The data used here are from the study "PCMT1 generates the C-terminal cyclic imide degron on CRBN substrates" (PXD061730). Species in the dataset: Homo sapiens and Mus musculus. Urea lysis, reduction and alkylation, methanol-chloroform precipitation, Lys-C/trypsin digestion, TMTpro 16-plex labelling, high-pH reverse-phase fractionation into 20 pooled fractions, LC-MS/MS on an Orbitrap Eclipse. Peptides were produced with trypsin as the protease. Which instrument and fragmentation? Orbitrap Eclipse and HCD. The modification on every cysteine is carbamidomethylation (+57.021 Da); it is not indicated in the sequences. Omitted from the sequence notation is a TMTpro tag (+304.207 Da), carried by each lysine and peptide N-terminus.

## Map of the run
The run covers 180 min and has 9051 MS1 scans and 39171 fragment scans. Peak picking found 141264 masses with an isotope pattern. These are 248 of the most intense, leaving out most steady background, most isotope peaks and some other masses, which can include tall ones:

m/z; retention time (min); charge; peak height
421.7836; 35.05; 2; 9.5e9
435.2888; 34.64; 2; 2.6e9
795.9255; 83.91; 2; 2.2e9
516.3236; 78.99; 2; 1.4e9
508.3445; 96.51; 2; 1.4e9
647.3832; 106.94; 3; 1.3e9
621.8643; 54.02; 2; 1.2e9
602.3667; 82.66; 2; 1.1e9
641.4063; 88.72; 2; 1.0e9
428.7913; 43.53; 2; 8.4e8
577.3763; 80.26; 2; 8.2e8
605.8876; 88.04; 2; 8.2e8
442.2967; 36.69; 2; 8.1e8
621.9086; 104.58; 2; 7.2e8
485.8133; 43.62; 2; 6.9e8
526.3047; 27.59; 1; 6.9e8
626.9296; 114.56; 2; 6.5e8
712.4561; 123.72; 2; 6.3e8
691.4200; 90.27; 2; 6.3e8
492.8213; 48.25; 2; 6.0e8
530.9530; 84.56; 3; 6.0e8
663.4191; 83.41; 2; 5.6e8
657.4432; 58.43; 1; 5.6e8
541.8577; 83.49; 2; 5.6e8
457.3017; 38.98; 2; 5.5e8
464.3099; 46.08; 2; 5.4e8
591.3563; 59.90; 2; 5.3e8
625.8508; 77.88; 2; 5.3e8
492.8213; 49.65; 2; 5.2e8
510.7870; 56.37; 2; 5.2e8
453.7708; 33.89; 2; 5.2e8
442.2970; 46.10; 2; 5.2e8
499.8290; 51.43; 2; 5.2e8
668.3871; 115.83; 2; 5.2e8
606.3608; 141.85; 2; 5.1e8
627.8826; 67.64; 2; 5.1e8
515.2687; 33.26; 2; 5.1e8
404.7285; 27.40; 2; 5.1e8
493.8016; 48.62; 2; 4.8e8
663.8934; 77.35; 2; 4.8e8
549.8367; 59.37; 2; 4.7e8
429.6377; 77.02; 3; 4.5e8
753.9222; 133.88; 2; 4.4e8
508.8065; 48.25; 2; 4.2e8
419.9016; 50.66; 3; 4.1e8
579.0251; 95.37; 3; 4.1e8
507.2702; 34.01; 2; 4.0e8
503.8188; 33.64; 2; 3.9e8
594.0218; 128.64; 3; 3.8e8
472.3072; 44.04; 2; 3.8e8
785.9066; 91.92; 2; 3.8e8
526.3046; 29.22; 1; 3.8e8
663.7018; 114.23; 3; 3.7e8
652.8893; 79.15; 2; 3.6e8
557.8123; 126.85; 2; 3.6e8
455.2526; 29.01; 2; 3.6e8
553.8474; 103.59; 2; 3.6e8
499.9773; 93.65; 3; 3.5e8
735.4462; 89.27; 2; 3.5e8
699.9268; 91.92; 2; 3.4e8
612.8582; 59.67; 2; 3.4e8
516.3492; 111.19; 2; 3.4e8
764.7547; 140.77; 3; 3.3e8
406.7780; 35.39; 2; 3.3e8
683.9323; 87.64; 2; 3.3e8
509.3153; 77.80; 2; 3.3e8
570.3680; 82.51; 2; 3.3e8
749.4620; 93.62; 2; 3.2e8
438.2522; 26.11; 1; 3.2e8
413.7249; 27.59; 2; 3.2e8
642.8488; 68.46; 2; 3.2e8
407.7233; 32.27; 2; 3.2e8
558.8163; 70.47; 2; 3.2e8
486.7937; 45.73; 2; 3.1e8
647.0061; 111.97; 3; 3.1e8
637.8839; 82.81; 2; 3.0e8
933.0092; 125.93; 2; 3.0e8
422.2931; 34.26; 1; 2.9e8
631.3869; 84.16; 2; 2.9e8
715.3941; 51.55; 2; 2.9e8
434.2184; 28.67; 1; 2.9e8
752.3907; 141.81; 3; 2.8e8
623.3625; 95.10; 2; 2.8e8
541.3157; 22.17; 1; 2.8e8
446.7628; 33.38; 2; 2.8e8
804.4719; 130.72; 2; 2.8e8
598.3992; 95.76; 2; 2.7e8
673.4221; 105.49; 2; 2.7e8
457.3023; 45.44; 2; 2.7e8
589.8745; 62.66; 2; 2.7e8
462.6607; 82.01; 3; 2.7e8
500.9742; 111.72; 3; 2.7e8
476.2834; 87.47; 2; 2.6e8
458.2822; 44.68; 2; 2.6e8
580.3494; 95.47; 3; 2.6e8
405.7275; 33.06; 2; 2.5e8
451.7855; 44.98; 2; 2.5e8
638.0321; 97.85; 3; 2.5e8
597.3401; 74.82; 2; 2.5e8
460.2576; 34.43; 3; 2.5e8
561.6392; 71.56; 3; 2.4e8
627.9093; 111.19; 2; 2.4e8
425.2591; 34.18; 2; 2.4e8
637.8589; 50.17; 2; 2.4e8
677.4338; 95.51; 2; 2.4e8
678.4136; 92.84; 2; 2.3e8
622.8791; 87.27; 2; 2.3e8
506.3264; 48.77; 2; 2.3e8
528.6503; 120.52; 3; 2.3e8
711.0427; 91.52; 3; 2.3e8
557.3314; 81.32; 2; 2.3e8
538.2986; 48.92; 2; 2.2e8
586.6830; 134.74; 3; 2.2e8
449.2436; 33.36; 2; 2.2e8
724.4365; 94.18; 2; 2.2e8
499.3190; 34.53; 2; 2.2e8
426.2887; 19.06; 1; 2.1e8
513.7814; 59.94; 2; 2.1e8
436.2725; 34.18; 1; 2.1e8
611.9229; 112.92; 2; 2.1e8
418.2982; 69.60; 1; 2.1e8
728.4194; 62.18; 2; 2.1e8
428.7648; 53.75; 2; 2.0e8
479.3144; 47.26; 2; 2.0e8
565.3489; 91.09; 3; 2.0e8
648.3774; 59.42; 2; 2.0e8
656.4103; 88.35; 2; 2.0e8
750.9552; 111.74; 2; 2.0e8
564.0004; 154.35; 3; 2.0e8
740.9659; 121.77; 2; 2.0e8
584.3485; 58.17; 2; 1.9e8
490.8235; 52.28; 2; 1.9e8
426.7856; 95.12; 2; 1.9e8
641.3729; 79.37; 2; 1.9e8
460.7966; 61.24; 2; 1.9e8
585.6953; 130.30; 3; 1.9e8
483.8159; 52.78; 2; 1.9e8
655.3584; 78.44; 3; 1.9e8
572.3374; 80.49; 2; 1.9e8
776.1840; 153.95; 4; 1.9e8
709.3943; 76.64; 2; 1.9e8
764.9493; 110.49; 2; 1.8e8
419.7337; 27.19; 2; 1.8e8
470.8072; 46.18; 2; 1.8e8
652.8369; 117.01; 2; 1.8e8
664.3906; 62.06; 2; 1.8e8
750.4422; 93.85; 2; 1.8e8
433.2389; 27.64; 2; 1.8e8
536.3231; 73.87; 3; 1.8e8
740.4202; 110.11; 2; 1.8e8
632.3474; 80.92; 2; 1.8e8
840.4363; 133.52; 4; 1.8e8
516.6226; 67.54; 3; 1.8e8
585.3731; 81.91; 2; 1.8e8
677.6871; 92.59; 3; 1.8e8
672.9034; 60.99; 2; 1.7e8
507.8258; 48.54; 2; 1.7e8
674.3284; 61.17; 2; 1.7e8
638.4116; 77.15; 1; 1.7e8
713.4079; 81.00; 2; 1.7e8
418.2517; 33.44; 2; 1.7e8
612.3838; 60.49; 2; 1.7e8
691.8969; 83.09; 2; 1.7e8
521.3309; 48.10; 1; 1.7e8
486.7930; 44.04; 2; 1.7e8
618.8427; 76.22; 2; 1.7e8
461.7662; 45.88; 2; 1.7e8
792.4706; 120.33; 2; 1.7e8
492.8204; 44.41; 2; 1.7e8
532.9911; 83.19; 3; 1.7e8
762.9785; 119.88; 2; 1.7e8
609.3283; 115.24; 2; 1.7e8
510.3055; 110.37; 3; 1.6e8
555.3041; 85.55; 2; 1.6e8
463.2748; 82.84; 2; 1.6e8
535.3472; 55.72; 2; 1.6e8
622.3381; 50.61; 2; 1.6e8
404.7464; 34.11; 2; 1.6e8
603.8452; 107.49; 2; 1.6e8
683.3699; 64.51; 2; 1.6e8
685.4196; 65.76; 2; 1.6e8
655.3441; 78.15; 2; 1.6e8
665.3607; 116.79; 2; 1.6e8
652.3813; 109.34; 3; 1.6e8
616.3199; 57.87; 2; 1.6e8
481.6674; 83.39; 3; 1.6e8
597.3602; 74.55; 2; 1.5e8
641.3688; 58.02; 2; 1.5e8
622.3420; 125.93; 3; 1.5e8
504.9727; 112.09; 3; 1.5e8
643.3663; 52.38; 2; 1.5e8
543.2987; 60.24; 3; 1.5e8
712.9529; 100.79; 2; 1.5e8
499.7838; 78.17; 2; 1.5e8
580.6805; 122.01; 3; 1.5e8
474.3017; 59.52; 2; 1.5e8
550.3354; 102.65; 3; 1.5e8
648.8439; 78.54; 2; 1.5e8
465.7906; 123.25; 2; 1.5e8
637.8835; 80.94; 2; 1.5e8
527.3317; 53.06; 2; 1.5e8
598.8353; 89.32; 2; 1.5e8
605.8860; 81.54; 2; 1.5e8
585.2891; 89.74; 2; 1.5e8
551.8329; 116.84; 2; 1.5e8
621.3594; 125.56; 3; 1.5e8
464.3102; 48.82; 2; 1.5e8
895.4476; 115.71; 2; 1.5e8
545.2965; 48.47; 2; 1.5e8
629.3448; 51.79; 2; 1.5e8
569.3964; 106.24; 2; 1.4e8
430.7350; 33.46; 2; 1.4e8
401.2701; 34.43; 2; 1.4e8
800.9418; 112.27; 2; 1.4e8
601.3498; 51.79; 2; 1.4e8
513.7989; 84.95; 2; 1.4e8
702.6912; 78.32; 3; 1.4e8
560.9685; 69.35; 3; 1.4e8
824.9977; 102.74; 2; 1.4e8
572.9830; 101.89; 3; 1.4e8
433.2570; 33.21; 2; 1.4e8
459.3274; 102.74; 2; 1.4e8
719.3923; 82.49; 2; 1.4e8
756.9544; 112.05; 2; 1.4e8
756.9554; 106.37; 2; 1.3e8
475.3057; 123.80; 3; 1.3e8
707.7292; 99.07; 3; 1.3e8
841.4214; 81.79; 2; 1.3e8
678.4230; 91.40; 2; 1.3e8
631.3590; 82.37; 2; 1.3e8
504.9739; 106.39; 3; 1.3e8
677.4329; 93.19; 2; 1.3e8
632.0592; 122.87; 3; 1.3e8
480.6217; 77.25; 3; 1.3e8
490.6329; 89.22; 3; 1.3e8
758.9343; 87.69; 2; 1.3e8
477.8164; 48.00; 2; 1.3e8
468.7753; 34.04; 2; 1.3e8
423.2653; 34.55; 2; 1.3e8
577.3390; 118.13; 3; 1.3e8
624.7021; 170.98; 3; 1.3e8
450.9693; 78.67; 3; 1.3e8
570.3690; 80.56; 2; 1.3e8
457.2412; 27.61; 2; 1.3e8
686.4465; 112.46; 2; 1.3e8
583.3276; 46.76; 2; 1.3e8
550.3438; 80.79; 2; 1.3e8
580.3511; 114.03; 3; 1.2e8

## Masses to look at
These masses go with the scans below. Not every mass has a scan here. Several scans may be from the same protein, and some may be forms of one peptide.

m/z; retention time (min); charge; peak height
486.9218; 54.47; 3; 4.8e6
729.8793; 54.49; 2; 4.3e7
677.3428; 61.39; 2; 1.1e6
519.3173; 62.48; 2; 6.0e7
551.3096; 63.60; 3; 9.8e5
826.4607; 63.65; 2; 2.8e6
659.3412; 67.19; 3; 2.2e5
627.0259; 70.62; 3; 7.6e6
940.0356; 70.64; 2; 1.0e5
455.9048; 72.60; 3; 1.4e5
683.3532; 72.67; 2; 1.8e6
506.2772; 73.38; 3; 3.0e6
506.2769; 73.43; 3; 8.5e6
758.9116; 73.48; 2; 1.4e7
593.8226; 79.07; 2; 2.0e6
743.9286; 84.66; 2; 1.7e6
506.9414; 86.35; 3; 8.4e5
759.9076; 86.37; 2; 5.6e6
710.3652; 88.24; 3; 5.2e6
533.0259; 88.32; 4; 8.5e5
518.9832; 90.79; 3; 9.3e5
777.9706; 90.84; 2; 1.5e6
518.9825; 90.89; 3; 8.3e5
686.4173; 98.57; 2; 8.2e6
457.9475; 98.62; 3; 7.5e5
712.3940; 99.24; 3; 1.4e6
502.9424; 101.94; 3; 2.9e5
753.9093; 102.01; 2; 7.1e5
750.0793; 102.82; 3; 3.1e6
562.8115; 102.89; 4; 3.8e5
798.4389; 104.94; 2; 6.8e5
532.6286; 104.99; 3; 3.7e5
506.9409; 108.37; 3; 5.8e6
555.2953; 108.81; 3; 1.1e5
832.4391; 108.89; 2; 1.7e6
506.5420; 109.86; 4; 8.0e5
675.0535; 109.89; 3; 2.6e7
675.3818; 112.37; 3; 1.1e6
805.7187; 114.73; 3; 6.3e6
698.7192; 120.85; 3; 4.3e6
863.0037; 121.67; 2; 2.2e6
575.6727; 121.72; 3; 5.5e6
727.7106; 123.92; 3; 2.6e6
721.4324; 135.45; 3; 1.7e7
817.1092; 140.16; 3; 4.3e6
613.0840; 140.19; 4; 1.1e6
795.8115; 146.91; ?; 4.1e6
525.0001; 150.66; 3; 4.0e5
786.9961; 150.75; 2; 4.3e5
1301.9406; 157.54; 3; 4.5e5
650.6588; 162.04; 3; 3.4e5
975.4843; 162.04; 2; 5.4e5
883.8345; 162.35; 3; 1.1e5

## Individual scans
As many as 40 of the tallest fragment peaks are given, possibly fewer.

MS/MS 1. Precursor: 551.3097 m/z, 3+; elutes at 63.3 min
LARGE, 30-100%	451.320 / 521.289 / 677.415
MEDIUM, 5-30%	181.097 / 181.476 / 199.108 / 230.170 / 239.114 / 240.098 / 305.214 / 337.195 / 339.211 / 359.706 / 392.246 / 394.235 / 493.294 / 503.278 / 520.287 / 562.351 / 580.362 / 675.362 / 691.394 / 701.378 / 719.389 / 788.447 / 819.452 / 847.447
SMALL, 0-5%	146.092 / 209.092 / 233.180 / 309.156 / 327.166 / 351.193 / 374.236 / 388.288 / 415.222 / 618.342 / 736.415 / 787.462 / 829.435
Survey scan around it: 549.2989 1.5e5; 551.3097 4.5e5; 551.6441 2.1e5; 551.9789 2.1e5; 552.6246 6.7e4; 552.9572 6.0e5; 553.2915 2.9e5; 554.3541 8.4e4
Match: SEPTQQPEK (very high)
Assignments: b2 (521.29), y3 (677.42), y1 (451.32), y2 (580.36), b4-H2O (701.38), b1 (392.25), b4 (719.39), a2 (493.29), y3++ (339.21), b5 (847.45), intact tag (305.21), internal PT-H2O (181.10), b2-H2O (503.28), internal PT (199.11), y4-NH3 (788.45), a4 (691.39), y2-H2O (562.35), a5 (819.45), y4-H2O++ (394.24), b3 (618.34), internal PTQ-H2O (309.16), b5-H2O (829.44), y4-H2O (787.46), internal PTQ (327.17)

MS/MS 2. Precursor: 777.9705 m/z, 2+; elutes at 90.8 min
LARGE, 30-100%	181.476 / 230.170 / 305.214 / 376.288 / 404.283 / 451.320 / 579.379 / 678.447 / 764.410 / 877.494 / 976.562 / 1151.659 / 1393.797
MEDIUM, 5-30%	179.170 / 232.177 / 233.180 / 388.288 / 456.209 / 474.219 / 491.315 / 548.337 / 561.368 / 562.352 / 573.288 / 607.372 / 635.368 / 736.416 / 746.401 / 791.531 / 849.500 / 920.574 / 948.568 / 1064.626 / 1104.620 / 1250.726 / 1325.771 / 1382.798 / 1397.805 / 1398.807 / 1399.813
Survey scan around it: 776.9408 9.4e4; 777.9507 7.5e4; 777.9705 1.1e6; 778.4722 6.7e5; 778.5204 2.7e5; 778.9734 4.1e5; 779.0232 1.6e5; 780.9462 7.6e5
Match: VSGSELVQK (very high)
Assignments: b5 (764.41), b6 (877.49), b1 (404.28), y1 (451.32), b7 (976.56), intact tag (305.21), y2 (579.38), a1 (376.29), y3 (678.45), y8 (1151.66), b2 (491.32), b4 (635.37), b8 (1104.62), y2-NH3 (562.35), a5 (736.42), y4 (791.53), a6 (849.50), y7 (1064.63), b3 (548.34), a7 (948.57), y2-H2O (561.37), a4 (607.37), y5 (920.57), b5-H2O (746.40)

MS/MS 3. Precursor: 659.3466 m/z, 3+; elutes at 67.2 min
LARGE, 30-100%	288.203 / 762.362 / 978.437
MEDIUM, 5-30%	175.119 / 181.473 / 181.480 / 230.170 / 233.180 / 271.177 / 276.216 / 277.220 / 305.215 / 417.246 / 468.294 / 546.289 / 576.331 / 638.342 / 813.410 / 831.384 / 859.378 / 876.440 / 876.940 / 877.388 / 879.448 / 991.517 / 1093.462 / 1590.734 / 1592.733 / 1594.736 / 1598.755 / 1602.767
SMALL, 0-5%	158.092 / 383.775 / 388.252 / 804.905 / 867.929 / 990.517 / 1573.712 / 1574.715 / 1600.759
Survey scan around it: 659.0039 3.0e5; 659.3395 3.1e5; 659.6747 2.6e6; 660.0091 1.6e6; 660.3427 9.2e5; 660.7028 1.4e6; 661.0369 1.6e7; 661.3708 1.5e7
Match: no reliable match

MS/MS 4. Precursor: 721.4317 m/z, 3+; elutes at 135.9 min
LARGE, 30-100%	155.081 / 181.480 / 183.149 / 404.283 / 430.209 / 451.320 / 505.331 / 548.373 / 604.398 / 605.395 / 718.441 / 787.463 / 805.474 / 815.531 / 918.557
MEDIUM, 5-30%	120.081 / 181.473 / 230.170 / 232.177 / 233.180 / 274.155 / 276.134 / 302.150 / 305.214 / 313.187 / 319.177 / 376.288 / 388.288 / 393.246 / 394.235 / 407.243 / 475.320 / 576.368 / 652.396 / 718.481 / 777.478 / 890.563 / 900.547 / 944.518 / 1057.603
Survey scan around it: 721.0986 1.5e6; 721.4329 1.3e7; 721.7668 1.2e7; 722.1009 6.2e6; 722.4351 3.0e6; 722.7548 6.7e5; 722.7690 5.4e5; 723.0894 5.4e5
Match: VTVNSLPGFQPIGPK (very high)
Assignments: y3 (605.40), b5 (805.47), y5 (815.53), y2 (548.37), y1 (451.32), b1 (404.28), b6 (918.56), b5-H2O (787.46), internal PGFQ (430.21), b3 (604.40), internal PG (155.08), b4 (718.44), b2 (505.33), internal PGF (302.15), b6-H2O (900.55), imm. F (120.08), intact tag (305.21), a6 (890.56), a5 (777.48), internal FQ (276.13), y4 (718.48), a1 (376.29)

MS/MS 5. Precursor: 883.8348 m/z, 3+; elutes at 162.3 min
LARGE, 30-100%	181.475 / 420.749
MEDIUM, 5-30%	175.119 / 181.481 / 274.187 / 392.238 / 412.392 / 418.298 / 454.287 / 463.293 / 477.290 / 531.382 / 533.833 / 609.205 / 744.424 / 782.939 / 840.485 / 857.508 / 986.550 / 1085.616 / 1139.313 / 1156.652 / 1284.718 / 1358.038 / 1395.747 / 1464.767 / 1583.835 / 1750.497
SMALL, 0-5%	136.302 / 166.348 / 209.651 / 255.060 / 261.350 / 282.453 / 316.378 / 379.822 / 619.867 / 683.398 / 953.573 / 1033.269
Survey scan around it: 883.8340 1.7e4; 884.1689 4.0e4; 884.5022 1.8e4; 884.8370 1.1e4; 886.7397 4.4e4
Match: LIHDGILGNQQAVELLVEEVR (very high)
Assignments: b5++ (420.75), b2 (531.38), b1 (418.30), y8 (986.55), b4++ (392.24), y10 (1156.65), b6++ (477.29), y2 (274.19), y7 (857.51), y1 (175.12), y11 (1284.72), y14 (1583.84), b5 (840.49), y6 (744.42), y9 (1085.62), b7++ (533.83), y12-NH3 (1395.75), b12++ (782.94), b10++ (683.40), b6 (953.57)

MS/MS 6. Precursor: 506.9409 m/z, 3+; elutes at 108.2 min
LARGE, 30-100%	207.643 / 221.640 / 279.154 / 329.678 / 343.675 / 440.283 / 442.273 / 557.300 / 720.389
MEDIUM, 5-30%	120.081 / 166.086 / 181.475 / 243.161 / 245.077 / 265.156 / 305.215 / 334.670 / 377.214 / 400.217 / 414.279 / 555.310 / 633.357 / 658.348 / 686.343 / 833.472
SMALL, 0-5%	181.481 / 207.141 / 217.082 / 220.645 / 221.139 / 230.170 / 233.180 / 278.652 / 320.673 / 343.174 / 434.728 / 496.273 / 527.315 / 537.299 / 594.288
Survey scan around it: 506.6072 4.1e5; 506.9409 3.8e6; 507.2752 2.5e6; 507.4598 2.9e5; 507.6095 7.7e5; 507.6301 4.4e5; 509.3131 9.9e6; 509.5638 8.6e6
Match: NVDTVEIPDGR (low)
Assignments: y5++ (279.15), y6++ (343.68), y5 (557.30), y6 (686.34), intact tag (305.22), y6-H2O++ (334.67), b5 (833.47), y8-H2O++ (434.73)

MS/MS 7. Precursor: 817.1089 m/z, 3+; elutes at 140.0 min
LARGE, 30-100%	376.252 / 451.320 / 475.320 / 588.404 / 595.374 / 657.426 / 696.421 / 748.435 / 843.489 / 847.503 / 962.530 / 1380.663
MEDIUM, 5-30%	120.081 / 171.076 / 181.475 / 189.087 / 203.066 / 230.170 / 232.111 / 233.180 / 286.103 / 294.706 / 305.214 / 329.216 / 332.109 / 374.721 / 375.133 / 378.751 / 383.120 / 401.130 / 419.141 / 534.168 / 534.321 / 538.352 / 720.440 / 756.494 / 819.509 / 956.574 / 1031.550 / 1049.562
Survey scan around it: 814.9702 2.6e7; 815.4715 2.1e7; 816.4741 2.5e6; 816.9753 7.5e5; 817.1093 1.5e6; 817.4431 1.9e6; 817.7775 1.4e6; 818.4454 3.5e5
Match: AVLCVDSTDDLLFTGSK (very high)
Assignments: b3 (588.40), b4 (748.44), b2 (475.32), y3 (595.37), b6 (962.53), y4 (696.42), b5 (847.50), b1 (376.25), y1 (451.32), y5 (843.49), b10 (1380.66), y2 (538.35), internal TDD (332.11), imm. F (120.08), internal CVD (375.13), internal DSTD (419.14), b7 (1049.56), a4 (720.44), intact tag (305.21), y6 (956.57), internal ST-H2O (171.08), internal DS (203.07), a5 (819.51), internal ST (189.09), b7-H2O (1031.55)

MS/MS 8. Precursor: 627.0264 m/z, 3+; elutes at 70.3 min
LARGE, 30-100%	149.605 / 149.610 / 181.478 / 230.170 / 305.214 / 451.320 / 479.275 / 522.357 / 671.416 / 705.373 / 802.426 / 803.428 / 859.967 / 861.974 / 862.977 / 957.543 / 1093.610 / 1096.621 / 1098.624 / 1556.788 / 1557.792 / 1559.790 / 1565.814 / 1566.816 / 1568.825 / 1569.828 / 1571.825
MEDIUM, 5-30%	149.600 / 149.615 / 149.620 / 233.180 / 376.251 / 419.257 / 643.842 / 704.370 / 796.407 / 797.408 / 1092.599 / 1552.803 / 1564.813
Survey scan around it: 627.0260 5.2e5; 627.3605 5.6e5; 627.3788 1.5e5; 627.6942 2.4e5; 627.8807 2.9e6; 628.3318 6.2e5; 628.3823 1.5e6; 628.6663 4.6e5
Match: NLRPGDSQNAAK (high)
Assignments: y1 (451.32), b3-NH3 (671.42), intact tag (305.21), b6 (957.54), b6++ (479.28), y2 (522.36), b1 (419.26), b9++ (643.84)

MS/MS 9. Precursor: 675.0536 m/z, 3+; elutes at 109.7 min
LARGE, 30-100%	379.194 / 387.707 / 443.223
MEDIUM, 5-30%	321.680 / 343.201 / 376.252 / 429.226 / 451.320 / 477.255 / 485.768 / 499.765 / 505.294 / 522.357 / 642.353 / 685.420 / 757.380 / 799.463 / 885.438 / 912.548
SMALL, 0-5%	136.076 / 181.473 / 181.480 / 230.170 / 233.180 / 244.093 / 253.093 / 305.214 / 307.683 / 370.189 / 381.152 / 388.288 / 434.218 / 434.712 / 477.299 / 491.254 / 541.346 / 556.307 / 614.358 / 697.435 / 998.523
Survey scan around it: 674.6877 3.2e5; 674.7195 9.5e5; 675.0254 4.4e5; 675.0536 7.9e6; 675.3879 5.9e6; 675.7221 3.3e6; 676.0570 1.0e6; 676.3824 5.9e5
Match: AEHDQLLLNYAK (very high)
Assignments: b5++ (443.22), b4++ (379.19), b2 (505.29), b6++ (499.77), y2 (522.36), y1 (451.32), b4 (757.38), b3++ (321.68), y4 (799.46), y3 (685.42), b3 (642.35), b1 (376.25), y5 (912.55), b5 (885.44), intact tag (305.21), b5-H2O++ (434.22), b7++ (556.31), internal DQ (244.09), internal HD (253.09), b6 (998.52), a2 (477.30), a3 (614.36), b6-NH3++ (491.25), imm. Y (136.08), b5-NH3++ (434.71), b4-H2O++ (370.19), internal HDQ (381.15)

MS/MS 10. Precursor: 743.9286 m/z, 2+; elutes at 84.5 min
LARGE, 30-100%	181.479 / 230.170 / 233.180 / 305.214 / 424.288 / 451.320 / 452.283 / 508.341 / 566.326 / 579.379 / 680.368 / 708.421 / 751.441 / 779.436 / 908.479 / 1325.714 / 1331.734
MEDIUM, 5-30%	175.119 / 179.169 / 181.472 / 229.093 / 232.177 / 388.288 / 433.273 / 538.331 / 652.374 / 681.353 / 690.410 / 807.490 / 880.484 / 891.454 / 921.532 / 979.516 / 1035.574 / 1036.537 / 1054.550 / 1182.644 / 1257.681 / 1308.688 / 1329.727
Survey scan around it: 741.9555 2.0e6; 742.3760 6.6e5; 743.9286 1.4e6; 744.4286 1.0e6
Match: FNNVEAGK (very high)
Assignments: b3 (680.37), b5 (908.48), b1 (452.28), y3 (579.38), intact tag (305.21), b4 (779.44), y2 (508.34), y4 (708.42), a4 (751.44), a1 (424.29), y1 (451.32), b2 (566.33), b6 (979.52), a3 (652.37), y7 (1035.57), y5 (807.49), b7 (1036.54), y6 (921.53), y4-H2O (690.41), b5-NH3 (891.45), a2 (538.33), a5 (880.48), internal NN (229.09)

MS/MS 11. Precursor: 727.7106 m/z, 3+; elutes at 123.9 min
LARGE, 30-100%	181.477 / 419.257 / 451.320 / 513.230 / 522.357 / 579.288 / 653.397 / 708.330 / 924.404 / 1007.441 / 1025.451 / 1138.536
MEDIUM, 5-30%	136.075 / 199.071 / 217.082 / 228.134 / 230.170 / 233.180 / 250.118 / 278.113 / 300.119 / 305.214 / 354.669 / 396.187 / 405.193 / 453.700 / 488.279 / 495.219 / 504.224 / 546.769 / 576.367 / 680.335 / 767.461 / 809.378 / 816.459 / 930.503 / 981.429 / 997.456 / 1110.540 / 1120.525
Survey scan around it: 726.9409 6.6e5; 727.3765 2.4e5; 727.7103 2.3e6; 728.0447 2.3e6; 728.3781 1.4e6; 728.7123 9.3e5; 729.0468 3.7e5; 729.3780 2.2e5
Match: NCETDTLINYMAK (very high)
Assignments: y2 (522.36), b6-H2O (1007.44), y1 (451.32), b6 (1025.45), b5 (924.40), b3 (708.33), y3 (653.40), b7 (1138.54), b1 (419.26), b2 (579.29), b4 (809.38), imm. Y (136.08), y5 (930.50), internal NY-CO (250.12), intact tag (305.21), y4 (816.46), internal TD (217.08), b7-H2O (1120.53), internal TD-H2O (199.07), internal IN (228.13), internal NY (278.11), a7 (1110.54), a3 (680.34), a6 (997.46)

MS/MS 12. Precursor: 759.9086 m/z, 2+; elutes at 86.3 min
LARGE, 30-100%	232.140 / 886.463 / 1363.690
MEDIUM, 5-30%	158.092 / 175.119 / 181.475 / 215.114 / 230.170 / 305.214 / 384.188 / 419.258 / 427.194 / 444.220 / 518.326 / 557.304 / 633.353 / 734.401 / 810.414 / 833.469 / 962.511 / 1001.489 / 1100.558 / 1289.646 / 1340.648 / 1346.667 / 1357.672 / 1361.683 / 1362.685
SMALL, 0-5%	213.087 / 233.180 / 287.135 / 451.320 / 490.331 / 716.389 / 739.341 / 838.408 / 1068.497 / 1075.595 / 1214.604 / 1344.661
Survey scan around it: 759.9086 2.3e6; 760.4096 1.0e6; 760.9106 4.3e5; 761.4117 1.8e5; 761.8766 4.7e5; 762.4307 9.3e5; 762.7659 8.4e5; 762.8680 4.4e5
Match: NVDTVEIPDGR (very high)
Assignments: y2 (232.14), y8 (886.46), y5 (557.30), b6 (962.51), y4 (444.22), b3 (633.35), y4-NH3 (427.19), b4 (734.40), b1 (419.26), b5 (833.47), y1 (175.12), y2-NH3 (215.11), y9 (1001.49), intact tag (305.21), b2 (518.33), y1-NH3 (158.09), y10 (1100.56), b7 (1075.60), b4-H2O (716.39), internal PD (213.09), a2 (490.33)

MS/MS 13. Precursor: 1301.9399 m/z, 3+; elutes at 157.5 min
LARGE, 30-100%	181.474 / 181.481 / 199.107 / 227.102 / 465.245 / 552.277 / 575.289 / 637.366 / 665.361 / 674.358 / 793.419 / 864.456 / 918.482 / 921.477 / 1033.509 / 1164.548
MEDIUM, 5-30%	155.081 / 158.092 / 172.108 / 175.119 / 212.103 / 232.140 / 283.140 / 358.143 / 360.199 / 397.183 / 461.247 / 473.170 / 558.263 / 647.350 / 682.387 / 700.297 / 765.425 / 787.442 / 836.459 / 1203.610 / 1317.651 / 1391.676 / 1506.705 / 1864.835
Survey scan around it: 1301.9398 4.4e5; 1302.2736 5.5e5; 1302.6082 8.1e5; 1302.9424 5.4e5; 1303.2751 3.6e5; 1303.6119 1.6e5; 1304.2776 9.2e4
Match: CSLQAGPGQNPESQGGPAPEMDNLMDMLVNTQGR (very high)
Assignments: b4 (793.42), b5 (864.46), y8 (918.48), internal PE (227.10), b3 (665.36), b6 (921.48), b2 (552.28), y5 (575.29), b1 (465.25), y9 (1033.51), y6 (674.36), internal PE-CO (199.11), a3 (637.37), y10 (1164.55), a4 (765.43), internal PEMD (473.17), y4 (461.25), y7 (787.44), internal NP (212.10), internal PGQ (283.14), y2 (232.14), y12 (1391.68), y1-NH3 (158.09), b10 (1317.65), b9 (1203.61), y3 (360.20), y1 (175.12), internal PEMDNL (700.30), internal PEM (358.14), y5-NH3 (558.26), internal PGQN (397.18), b3-H2O (647.35), a5 (836.46), internal GP (155.08), y13 (1506.71)

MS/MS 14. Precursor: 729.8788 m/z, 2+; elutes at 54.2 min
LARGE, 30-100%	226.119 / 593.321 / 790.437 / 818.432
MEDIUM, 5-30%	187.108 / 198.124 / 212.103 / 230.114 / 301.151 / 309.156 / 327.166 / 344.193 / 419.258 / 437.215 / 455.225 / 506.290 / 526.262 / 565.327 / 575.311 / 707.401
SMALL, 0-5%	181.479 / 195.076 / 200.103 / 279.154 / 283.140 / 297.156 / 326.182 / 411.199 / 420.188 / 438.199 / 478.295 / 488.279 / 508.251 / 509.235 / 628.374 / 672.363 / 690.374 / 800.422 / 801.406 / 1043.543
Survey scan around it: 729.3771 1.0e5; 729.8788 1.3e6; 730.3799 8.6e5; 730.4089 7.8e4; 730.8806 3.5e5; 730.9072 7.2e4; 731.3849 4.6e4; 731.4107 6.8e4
Match: NSSPQPQTQAP (very high)
Assignments: b5 (818.43), b3 (593.32), internal PQ (226.12), a5 (790.44), internal PQT-H2O (309.16), b3-H2O (575.31), b2 (506.29), b1 (419.26), internal PQT (327.17), internal QT (230.11), a3 (565.33), internal QPQT (455.23), y5-H2O (526.26), y2 (187.11), internal PQ-CO (198.12), internal TQA (301.15), internal QT-H2O (212.10), b7 (1043.54), b5-NH3 (801.41), a2 (478.30), internal TQA-H2O (283.14), b4-H2O (672.36), b4 (690.37), b5-H2O (800.42), b2-H2O (488.28), internal QA (200.10), y3-H2O (297.16)

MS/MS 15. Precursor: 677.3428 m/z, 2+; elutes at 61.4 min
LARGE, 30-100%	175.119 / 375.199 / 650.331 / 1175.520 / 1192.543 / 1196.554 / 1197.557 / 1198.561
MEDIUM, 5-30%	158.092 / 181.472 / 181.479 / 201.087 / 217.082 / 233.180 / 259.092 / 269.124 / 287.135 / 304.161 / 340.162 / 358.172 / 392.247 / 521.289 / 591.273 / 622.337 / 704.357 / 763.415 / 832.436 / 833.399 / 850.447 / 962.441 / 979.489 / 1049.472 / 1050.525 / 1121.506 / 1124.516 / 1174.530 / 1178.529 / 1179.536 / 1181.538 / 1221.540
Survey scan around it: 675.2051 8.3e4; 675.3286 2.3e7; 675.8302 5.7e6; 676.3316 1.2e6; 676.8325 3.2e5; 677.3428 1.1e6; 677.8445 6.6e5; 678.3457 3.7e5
Match: SEELSEAER (very high)
Assignments: y1 (175.12), y3 (375.20), b3 (650.33), y6 (704.36), y7 (833.40), b4 (763.42), b6 (979.49), b5 (850.45), b5-H2O (832.44), y8 (962.44), b2 (521.29), y1-NH3 (158.09), y5 (591.27), y3-NH3 (358.17), y2-NH3 (287.14), b1 (392.25), internal EA (201.09), b7 (1050.53), internal SE (217.08), y2 (304.16), a3 (622.34), internal EE (259.09)

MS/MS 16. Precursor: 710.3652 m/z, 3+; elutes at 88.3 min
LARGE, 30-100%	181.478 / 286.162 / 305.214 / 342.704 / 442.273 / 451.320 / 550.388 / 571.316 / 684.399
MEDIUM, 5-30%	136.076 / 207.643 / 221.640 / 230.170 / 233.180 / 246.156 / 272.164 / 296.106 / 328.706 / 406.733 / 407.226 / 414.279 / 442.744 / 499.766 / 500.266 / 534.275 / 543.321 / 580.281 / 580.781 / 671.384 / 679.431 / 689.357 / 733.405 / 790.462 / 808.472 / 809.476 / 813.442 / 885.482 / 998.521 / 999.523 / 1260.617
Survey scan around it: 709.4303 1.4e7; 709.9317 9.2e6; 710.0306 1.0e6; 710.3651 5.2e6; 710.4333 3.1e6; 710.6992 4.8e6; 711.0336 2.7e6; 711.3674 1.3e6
Match: HELQ[+0.9840]ANCYEEVK (very high)
Assignments: y1 (451.32), b2 (571.32), b1 (442.27), b2++ (286.16), y2 (550.39), b3 (684.40), b3++ (342.70), intact tag (305.21), imm. Y (136.08), b4++ (407.23), b6++ iso1 (500.27), y3 (679.43), b4 (813.44), b5++ (442.74), b6++ (499.77), a1 (414.28), b1++ (221.64), y4 (808.47), y4 iso1 (809.48), b6 (998.52), y4-H2O (790.46), a2 (543.32)

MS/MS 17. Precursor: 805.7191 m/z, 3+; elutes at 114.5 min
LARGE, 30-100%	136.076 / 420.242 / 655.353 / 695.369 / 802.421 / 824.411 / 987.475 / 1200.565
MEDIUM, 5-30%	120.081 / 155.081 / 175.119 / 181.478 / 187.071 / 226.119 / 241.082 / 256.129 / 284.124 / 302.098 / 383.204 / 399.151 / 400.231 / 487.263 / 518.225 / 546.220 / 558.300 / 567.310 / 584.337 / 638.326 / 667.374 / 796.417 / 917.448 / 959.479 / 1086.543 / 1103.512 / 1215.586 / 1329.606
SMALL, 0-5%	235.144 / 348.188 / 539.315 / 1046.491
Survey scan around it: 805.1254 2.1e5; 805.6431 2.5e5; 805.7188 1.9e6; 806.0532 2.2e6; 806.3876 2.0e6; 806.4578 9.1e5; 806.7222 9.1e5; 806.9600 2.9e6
Match: DFQEYVEPGEDFPASPQR (very high)
Assignments: b4 (824.41), y6 (655.35), y7 (802.42), imm. Y (136.08), y11 (1200.57), b3 (695.37), b5 (987.48), b1 (420.24), b2 (567.31), internal PGED (399.15), a4 (796.42), y3-NH3 (383.20), y3 (400.23), y10 (1103.51), y8 (917.45), a5 (959.48), internal EPG (284.12), y1 (175.12), internal PG (155.08), b6 (1086.54), y4 (487.26), internal PQ (226.12), a3 (667.37), imm. F (120.08), y5 (558.30), y6-NH3 (638.33), internal PAS (256.13), y12 (1329.61), b7 (1215.59), internal GED (302.10), internal GE (187.07), internal PGEDF (546.22), y9 (1046.49), a2 (539.32)

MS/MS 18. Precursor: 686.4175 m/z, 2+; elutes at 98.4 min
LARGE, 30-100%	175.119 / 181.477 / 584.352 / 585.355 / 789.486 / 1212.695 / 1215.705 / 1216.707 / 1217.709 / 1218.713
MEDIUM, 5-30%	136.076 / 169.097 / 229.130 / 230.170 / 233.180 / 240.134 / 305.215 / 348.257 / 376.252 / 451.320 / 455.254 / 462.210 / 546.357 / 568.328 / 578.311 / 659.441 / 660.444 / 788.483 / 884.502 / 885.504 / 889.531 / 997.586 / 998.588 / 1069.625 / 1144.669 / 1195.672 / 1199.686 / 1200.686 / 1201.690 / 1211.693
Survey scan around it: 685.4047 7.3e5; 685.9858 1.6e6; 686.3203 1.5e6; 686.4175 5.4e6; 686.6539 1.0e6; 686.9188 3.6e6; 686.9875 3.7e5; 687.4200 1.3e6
Match: ALGLEPAAVAR (very high)
Assignments: y1 (175.12), y6 (584.35), b1 (376.25), intact tag (305.22), b5 (788.48), b3 (546.36), a1 (348.26), y2-NH3 (229.13), b4 (659.44)

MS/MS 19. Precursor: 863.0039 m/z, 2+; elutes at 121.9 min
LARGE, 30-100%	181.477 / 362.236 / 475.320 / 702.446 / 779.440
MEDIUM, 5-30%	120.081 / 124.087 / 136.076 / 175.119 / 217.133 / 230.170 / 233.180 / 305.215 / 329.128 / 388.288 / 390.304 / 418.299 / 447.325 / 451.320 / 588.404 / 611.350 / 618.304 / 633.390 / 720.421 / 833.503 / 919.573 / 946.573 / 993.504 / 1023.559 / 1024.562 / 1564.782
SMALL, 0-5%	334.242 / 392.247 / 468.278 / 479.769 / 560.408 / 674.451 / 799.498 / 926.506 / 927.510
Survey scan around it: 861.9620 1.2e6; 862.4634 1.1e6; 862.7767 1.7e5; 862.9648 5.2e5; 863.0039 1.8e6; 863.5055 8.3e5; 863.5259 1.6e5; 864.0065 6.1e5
Match: GIINPFPACK (very high)
Assignments: y4 (779.44), b1 (362.24), b2 (475.32), b4 (702.45), a2 (447.33), y1 (451.32), b3 (588.40), intact tag (305.22), y2 (611.35), y6 iso1 (1024.56), y6 (1023.56), imm. F (120.08), b6 (946.57), internal PAC (329.13), b5 (799.50), y5 iso1 (927.51), y5 (926.51), a1 (334.24), a3 (560.41), a4 (674.45)

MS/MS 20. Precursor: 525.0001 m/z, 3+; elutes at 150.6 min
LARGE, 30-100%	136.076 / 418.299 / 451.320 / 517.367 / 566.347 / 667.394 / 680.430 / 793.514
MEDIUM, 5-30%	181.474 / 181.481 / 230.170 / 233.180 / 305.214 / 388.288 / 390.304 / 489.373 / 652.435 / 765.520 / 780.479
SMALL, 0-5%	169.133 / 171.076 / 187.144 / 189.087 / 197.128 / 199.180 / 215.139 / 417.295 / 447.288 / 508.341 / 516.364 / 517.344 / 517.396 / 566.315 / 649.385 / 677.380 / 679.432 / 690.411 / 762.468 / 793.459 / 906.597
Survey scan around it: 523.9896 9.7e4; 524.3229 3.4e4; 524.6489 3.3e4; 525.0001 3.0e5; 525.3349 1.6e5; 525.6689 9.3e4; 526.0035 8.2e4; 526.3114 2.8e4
Match: LVYLLTDK (very high)
Assignments: b3 (680.43), b2 (517.37), b1 (418.30), y1 (451.32), y3 (667.39), b4 (793.51), y2 (566.35), imm. Y (136.08), intact tag (305.21), a3 (652.44), a1 (390.30), a4 (765.52), y4 (780.48), a2 (489.37), y4-H2O (762.47), internal LT-H2O (197.13), y5++ (447.29), b5 (906.60), internal LT-CO (187.14), internal LT (215.14), y3-H2O (649.39)

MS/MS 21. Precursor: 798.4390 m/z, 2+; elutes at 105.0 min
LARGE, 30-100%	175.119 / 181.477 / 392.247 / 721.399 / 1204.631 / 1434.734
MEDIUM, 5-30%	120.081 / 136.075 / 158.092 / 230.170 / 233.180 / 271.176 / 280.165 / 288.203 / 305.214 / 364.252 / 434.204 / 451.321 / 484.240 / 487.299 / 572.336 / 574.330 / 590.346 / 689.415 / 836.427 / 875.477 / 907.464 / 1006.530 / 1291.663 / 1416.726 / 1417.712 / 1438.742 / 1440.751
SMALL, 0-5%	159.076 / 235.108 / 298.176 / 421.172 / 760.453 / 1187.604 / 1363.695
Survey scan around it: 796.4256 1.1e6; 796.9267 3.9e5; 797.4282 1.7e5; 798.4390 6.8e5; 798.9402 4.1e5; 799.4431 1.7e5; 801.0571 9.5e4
Match: SPTVADFSAQIR (very high)
Assignments: y6 (721.40), y11 (1204.63), b1 (392.25), y1 (175.12), b6 (875.48), intact tag (305.21), a1 (364.25), b3 (590.35), internal PTVAD (484.24), imm. F (120.08), b4 (689.42), y9 (1006.53), y8 (907.46), y2 (288.20), y7 (836.43), internal PTV-H2O (280.17), internal FSAQ (434.20), y4 (487.30), b3-H2O (572.34), y2-NH3 (271.18), y1-NH3 (158.09), y5 (574.33), b5 (760.45), internal SA (159.08), internal FS (235.11), internal PTV (298.18), internal ADFS (421.17), y11-NH3 (1187.60)

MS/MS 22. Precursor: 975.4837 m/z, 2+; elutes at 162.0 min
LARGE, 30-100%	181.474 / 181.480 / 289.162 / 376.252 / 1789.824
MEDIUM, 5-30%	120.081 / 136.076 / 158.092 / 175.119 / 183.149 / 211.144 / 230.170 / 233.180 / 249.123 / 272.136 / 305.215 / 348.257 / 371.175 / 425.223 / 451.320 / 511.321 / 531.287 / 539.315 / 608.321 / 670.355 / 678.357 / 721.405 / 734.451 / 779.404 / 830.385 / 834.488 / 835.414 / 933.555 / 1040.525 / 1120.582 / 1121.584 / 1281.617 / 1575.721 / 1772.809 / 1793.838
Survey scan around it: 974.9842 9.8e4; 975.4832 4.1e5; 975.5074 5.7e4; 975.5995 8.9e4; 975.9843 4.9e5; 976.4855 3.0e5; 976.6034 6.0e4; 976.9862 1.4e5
Match: AYMCPLMTFIEGGR (very high)
Assignments: b1 (376.25), y3 (289.16), intact tag (305.22), b4 (830.39), a1 (348.26), y1 (175.12), b2 (539.32), y10 (1120.58), b3 (670.36), imm. F (120.08), internal CPL (371.18), y7 (779.40), y6 (678.36), y1-NH3 (158.09), imm. Y (136.08), y3-NH3 (272.14), b6 (1040.53), y5 (531.29), a2 (511.32)

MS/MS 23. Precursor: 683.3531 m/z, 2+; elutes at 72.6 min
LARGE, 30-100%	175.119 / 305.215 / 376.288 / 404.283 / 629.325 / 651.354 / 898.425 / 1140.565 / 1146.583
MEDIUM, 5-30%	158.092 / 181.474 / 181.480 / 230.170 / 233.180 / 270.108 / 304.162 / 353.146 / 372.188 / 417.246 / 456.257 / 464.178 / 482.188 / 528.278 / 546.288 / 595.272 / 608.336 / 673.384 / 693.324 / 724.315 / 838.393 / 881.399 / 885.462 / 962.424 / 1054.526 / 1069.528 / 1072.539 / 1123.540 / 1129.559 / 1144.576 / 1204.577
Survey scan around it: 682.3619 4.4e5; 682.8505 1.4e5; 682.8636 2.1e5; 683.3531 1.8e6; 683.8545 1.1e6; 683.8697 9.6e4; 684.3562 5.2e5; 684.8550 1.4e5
Match: VPGDM[+15.9949]EIER (very high)
Assignments: b1 (404.28), y8-CH4SO (898.43), y5-CH4SO (629.33), p-CH4SO++ (651.35), a1 (376.29), y1 (175.12), intact tag (305.22), y3 (417.25), b4 (673.38), internal PGD (270.11), b6-CH4SO (885.46), y8 (962.42), y5 (693.32), y4 (546.29), y4-H2O (528.28), y2 (304.16), y1-NH3 (158.09)

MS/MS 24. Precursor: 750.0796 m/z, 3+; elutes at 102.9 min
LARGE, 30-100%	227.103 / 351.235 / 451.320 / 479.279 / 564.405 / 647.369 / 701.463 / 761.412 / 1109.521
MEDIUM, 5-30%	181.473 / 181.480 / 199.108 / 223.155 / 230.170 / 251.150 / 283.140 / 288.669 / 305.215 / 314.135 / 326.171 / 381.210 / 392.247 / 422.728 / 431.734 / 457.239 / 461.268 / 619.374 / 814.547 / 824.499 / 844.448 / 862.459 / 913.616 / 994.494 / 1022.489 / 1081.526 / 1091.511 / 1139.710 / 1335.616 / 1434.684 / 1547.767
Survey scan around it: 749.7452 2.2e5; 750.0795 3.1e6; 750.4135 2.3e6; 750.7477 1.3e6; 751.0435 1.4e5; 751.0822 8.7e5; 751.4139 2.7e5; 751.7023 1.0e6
Match: SSPANTCSPEVIHLK (very high)
Assignments: y1 (451.32), y2 (564.41), y3 (701.46), b4 (647.37), b2 (479.28), b5 (761.41), b8 (1109.52), internal PE (227.10), y3++ (351.24), y4 (814.55), b6 (862.46), b7 (1022.49), b1 (392.25), internal PEV (326.17), internal IH (251.15), y7 (1139.71), b10 (1335.62), internal IH-CO (223.16), b8-H2O (1091.51), intact tag (305.22), b2-H2O (461.27), internal SPE (314.14), a8 (1081.53), b11 (1434.68), a7 (994.49), internal PE-CO (199.11), a4 (619.37), internal PAN (283.14), b6-H2O (844.45), y5 (913.62), b12 (1547.77)

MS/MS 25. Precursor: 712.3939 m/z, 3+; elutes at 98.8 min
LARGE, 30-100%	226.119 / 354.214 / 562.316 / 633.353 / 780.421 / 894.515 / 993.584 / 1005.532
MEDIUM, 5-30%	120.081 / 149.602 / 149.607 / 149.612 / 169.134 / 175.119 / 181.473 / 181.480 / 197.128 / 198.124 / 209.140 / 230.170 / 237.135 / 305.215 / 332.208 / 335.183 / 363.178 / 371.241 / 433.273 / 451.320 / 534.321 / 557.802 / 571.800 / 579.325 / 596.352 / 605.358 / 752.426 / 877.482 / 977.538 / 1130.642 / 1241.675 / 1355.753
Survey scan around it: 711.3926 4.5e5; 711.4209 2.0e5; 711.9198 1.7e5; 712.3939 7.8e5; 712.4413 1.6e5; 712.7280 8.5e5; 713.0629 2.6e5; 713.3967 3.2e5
Match: QEAFPQHVLGQPQPVR (very high)
Assignments: b4 (780.42), y8 (894.52), b3 (633.35), b2 (562.32), y9 (993.58), b6 (1005.53), internal PQ (226.12), y3-NH3 (354.21), y10 (1130.64), y5 (596.35), imm. F (120.08), a4 (752.43), b1 (433.27), y12 (1355.75), y1 (175.12), internal HV-CO (209.14), intact tag (305.22), y5-NH3 (579.33), a3 (605.36), b7++ (571.80), y3 (371.24), a6 (977.54), internal PQH (363.18), internal HV (237.14), internal PV (197.13), internal PQ-CO (198.12), a2 (534.32), internal PV-CO (169.13), b5 (877.48)

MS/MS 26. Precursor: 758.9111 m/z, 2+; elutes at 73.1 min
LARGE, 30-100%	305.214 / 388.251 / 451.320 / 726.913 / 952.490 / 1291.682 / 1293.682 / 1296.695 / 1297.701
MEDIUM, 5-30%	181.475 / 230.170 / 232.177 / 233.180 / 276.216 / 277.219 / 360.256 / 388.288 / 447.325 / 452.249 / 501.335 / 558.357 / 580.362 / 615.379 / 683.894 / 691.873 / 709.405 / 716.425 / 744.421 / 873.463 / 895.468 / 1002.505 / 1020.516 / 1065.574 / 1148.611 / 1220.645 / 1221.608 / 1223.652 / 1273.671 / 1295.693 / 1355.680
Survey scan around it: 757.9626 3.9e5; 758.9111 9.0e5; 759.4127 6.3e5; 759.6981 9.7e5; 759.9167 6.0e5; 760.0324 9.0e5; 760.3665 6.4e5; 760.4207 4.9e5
Match: M[+15.9949]LGGEEEK (very high)
Assignments: p-CH4SO++ (726.91), y1 (451.32), intact tag (305.21), y6 (952.49), b7-CH4SO (1002.51), y7 (1065.57), b1 (452.25), b5-CH4SO (744.42), y2 (580.36), y3 (709.41), b6-CH4SO (873.46), b2-CH4SO (501.34), y5 (895.47), b3-CH4SO (558.36), b4-CH4SO (615.38)

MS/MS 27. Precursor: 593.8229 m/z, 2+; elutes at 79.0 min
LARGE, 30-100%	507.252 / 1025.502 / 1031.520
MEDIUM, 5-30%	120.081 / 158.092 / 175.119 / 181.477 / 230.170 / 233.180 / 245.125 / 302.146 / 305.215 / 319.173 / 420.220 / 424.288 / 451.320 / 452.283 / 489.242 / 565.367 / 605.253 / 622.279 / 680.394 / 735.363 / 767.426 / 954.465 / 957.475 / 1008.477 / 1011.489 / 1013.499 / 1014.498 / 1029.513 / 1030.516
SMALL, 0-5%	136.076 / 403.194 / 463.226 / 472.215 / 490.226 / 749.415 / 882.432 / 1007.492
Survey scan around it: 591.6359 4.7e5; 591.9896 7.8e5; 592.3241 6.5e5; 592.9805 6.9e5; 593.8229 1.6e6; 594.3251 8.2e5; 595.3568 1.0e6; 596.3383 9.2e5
Match: FLDSTGSR (very high)
Assignments: y5 (507.25), b3 (680.39), y1 (175.12), b1 (452.28), y1-NH3 (158.09), intact tag (305.22), y3-NH3 (302.15), y7 (735.36), b2 (565.37), imm. F (120.08), y5-H2O (489.24), a1 (424.29), y2-NH3 (245.13), y6 (622.28), b4 (767.43), y3 (319.17), y4 (420.22), y6-NH3 (605.25), y4-NH3 (403.19), y5-NH3 (490.23), b4-H2O (749.42)

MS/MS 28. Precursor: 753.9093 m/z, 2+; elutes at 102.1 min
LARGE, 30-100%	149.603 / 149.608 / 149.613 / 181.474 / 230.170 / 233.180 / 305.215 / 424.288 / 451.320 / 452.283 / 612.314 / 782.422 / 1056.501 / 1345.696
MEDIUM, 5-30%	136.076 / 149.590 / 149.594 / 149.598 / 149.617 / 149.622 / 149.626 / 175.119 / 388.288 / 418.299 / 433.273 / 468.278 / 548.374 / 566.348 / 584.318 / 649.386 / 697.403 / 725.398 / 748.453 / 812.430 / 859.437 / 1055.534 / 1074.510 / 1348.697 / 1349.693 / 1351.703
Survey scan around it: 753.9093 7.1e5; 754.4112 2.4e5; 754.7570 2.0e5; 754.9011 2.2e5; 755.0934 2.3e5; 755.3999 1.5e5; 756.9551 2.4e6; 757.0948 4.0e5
Match: FCLSEDK (very high)
Assignments: y1 (451.32), intact tag (305.22), b1 (452.28), b2 (612.31), a1 (424.29), b6 (1056.50), y4 (782.42), b3 (725.40), y2 (566.35), b4 (812.43), a2 (584.32), a3 (697.40), y6 (1055.53)

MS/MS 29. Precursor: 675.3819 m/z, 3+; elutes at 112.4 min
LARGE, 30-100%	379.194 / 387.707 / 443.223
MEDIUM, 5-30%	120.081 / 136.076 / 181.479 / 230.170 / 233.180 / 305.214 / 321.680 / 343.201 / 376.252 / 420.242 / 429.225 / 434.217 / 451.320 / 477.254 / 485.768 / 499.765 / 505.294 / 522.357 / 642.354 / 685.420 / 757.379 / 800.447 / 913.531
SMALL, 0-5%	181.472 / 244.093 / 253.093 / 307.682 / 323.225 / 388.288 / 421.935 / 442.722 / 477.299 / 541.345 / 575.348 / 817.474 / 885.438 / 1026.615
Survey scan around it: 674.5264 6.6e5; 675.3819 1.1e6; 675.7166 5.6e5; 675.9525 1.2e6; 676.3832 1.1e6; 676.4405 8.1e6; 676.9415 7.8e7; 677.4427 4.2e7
Compared with scan 9, this peptide measures about 0.98 Da heavier. Shared peaks include scan 9's b4, b4++, b5, b5++, b6++, y1, y2 and y3. Moved by the same mass: scan 9's y4 to 800.45, y5 to 913.53.
Match: AEHDQLLLN[+0.9840]YAK (very high)
Assignments: b5++ (443.22), b4++ (379.19), b2 (505.29), y1 (451.32), b6++ (499.77), b3++ (321.68), b4 (757.38), y2 (522.36), y3 (685.42), y4 (800.45), intact tag (305.21), y5 (913.53), imm. Y (136.08), b1 (376.25), b3 (642.35), b5-H2O++ (434.22), b5 (885.44), internal DQ (244.09), internal HD (253.09), y6 (1026.62), a2 (477.30)

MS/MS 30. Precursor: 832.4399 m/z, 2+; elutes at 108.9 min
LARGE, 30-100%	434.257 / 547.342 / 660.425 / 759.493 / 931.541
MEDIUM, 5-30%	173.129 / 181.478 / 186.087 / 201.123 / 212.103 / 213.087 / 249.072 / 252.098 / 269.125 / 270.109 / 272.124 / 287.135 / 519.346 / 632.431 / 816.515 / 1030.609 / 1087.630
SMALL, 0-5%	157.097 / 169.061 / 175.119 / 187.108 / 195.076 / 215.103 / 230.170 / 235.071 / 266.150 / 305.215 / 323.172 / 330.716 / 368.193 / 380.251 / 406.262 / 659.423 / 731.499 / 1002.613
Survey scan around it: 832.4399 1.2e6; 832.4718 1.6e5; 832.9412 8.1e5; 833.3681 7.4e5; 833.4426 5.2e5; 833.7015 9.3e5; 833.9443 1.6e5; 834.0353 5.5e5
Match: EILVGDVGQTVDD (very high)
Assignments: b3 (660.43), b6 (931.54), b2 (547.34), b1 (434.26), b4 (759.49), internal GQT-H2O (269.13), internal TV-CO (173.13), b7 (1030.61), internal VGD (272.12), y2 (249.07), b5 (816.52), internal GQ (186.09), b8 (1087.63), a2 (519.35), a3 (632.43), internal GQT (287.14), internal TV (201.12), internal DV (215.10), a1 (406.26), intact tag (305.22), internal DV-CO (187.11), a7 (1002.61), a4 (731.50), internal VG (157.10)

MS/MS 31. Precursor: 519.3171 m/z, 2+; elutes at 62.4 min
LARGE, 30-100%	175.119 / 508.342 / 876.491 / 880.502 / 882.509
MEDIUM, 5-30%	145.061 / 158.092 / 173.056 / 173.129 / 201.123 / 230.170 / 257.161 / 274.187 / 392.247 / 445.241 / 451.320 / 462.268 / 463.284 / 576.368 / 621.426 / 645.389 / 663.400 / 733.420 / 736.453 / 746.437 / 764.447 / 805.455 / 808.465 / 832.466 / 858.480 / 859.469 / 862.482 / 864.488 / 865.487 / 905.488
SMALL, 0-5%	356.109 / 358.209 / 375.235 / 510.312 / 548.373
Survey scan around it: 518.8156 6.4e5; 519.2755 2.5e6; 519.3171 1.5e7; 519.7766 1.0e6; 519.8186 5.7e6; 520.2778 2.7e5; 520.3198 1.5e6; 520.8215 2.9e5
Match: SAISTVR (moderate); or SALSTVR (very low)
Mass alone cannot separate the I and L versions.
Assignments, assuming the first: y1 (175.12), b2 (463.28), b3 (576.37), b5-H2O (746.44), b4 (663.40), b5 (764.45), b4-H2O (645.39), y1-NH3 (158.09), y2-NH3 (257.16), y2 (274.19), b1 (392.25), a5 (736.45), y4 (462.27), y4-NH3 (445.24), p-H2O++ (510.31), y3-NH3 (358.21), a3 (548.37), y3 (375.24)

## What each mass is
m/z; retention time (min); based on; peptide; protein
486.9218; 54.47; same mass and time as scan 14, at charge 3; NSSPQPQTQAP; Pcp2
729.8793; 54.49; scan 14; NSSPQPQTQAP; Pcp2
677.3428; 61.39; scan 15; SEELSEAER; Cygb
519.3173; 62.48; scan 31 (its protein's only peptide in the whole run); SAISTVR (I or L uncertain); Mtrex (or a close relative) (rests on one peptide)
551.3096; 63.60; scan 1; SEPTQQPEK; Atl1
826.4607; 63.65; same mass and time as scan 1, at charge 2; SEPTQQPEK; Atl1
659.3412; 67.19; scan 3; no label; -
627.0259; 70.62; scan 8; NLRPGDSQNAAK; Irgq
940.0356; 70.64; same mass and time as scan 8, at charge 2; NLRPGDSQNAAK; Irgq
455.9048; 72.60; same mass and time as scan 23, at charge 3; VPGDM[+15.9949]EIER; Cygb
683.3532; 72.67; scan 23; VPGDM[+15.9949]EIER; Cygb
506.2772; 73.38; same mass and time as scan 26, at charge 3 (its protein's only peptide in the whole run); M[+15.9949]LGGEEEK; Cplx2 (rests on one peptide)
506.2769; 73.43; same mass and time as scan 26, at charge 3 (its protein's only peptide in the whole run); M[+15.9949]LGGEEEK; Cplx2 (rests on one peptide)
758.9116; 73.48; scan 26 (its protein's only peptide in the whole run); M[+15.9949]LGGEEEK; Cplx2 (rests on one peptide)
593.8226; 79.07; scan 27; FLDSTGSR; Bzw2
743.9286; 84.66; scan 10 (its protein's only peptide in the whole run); FNNVEAGK; Hmgcs2 (rests on one peptide)
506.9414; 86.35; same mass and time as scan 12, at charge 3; NVDTVEIPDGR; Irgq
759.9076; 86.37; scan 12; NVDTVEIPDGR; Irgq
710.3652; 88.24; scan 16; HELQ[+0.9840]ANCYEEVK; Cfl1
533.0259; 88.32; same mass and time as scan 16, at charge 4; HELQ[+0.9840]ANCYEEVK; Cfl1
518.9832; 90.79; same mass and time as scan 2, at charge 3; VSGSELVQK; Psmc5
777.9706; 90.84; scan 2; VSGSELVQK; Psmc5
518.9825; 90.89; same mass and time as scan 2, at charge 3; VSGSELVQK; Psmc5
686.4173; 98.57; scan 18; ALGLEPAAVAR; Irgq
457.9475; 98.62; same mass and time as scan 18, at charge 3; ALGLEPAAVAR; Irgq
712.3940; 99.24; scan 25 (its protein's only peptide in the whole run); QEAFPQHVLGQPQPVR; Mrtfb (rests on one peptide)
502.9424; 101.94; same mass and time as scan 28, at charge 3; FCLSEDK; Cfl1
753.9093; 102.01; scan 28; FCLSEDK; Cfl1
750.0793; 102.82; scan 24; SSPANTCSPEVIHLK; Dgkb
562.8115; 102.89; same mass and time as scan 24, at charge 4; SSPANTCSPEVIHLK; Dgkb
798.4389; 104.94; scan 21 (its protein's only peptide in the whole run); SPTVADFSAQIR; Cand2 (rests on one peptide)
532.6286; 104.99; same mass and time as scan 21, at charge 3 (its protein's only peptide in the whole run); SPTVADFSAQIR; Cand2 (rests on one peptide)
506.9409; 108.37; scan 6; NVDTVEIPDGR (uncertain); Irgq, if the peptide is right
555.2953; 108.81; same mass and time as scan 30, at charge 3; EILVGDVGQTVDD; Cfl1
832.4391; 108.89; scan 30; EILVGDVGQTVDD; Cfl1
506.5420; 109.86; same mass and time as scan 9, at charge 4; AEHDQLLLNYAK; Lmnb1
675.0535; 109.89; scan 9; AEHDQLLLNYAK; Lmnb1
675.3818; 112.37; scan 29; AEHDQLLLN[+0.9840]YAK; Lmnb1
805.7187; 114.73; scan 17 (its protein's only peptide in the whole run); DFQEYVEPGEDFPASPQR; Dync1li1 (rests on one peptide)
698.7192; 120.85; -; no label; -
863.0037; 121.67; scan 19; GIINPFPACK; Kif21a
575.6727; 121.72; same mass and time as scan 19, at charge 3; GIINPFPACK; Kif21a
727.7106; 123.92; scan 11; NCETDTLINYMAK; Sec24c
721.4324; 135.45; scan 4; VTVNSLPGFQPIGPK; Pcp2
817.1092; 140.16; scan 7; AVLCVDSTDDLLFTGSK; Kif21a
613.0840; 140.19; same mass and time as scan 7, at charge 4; AVLCVDSTDDLLFTGSK; Kif21a
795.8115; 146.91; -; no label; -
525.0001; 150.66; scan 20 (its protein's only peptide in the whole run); LVYLLTDK; Atp9b (rests on one peptide)
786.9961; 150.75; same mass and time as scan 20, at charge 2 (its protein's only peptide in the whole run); LVYLLTDK; Atp9b (rests on one peptide)
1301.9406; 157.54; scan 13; CSLQAGPGQNPESQGGPAPEMDNLMDMLVNTQGR; Pcp2
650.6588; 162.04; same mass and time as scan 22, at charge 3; AYMCPLMTFIEGGR; Sec24c
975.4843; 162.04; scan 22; AYMCPLMTFIEGGR; Sec24c
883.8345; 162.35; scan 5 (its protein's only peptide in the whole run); LIHDGILGNQQAVELLVEEVR; Syne2 (rests on one peptide)

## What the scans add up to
- Scans 4, 13 and 14: 3 peptides of Purkinje cell protein 2 (Pcp2, P12660). These scans cover residues 27-60, 67-81 and 110-120 of its 120 residues.
- Scans 7 and 19: 2 peptides of Kinesin-like protein KIF21A (Kif21a, Q9QXL2). These scans cover residues 1319-1328 and 1347-1363 of its 1672 residues.
- Scans 8, 12 and 18: 3 peptides of Immunity-related GTPase family Q protein (Irgq, Q8VIM9). These scans cover residues 31-41, 115-126 and 479-489 of its 583 residues. Scan 6 may belong here too.
- Scans 11 and 22: 2 peptides of SEC24 homolog C, COPII coat complex component (Sec24c, G3X972). These scans cover residues 432-445 and 843-855 of its 1096 residues.
- Scans 15 and 23: 2 peptides of Cytoglobin (Cygb, Q9CX80). These scans cover residues 4-12 and 16-24 of its 190 residues.
- Scans 16, 28 and 30: 3 peptides of Cofilin-1 (Cfl1, P18760). These scans cover residues 38-44, 54-66 and 133-144 of its 166 residues.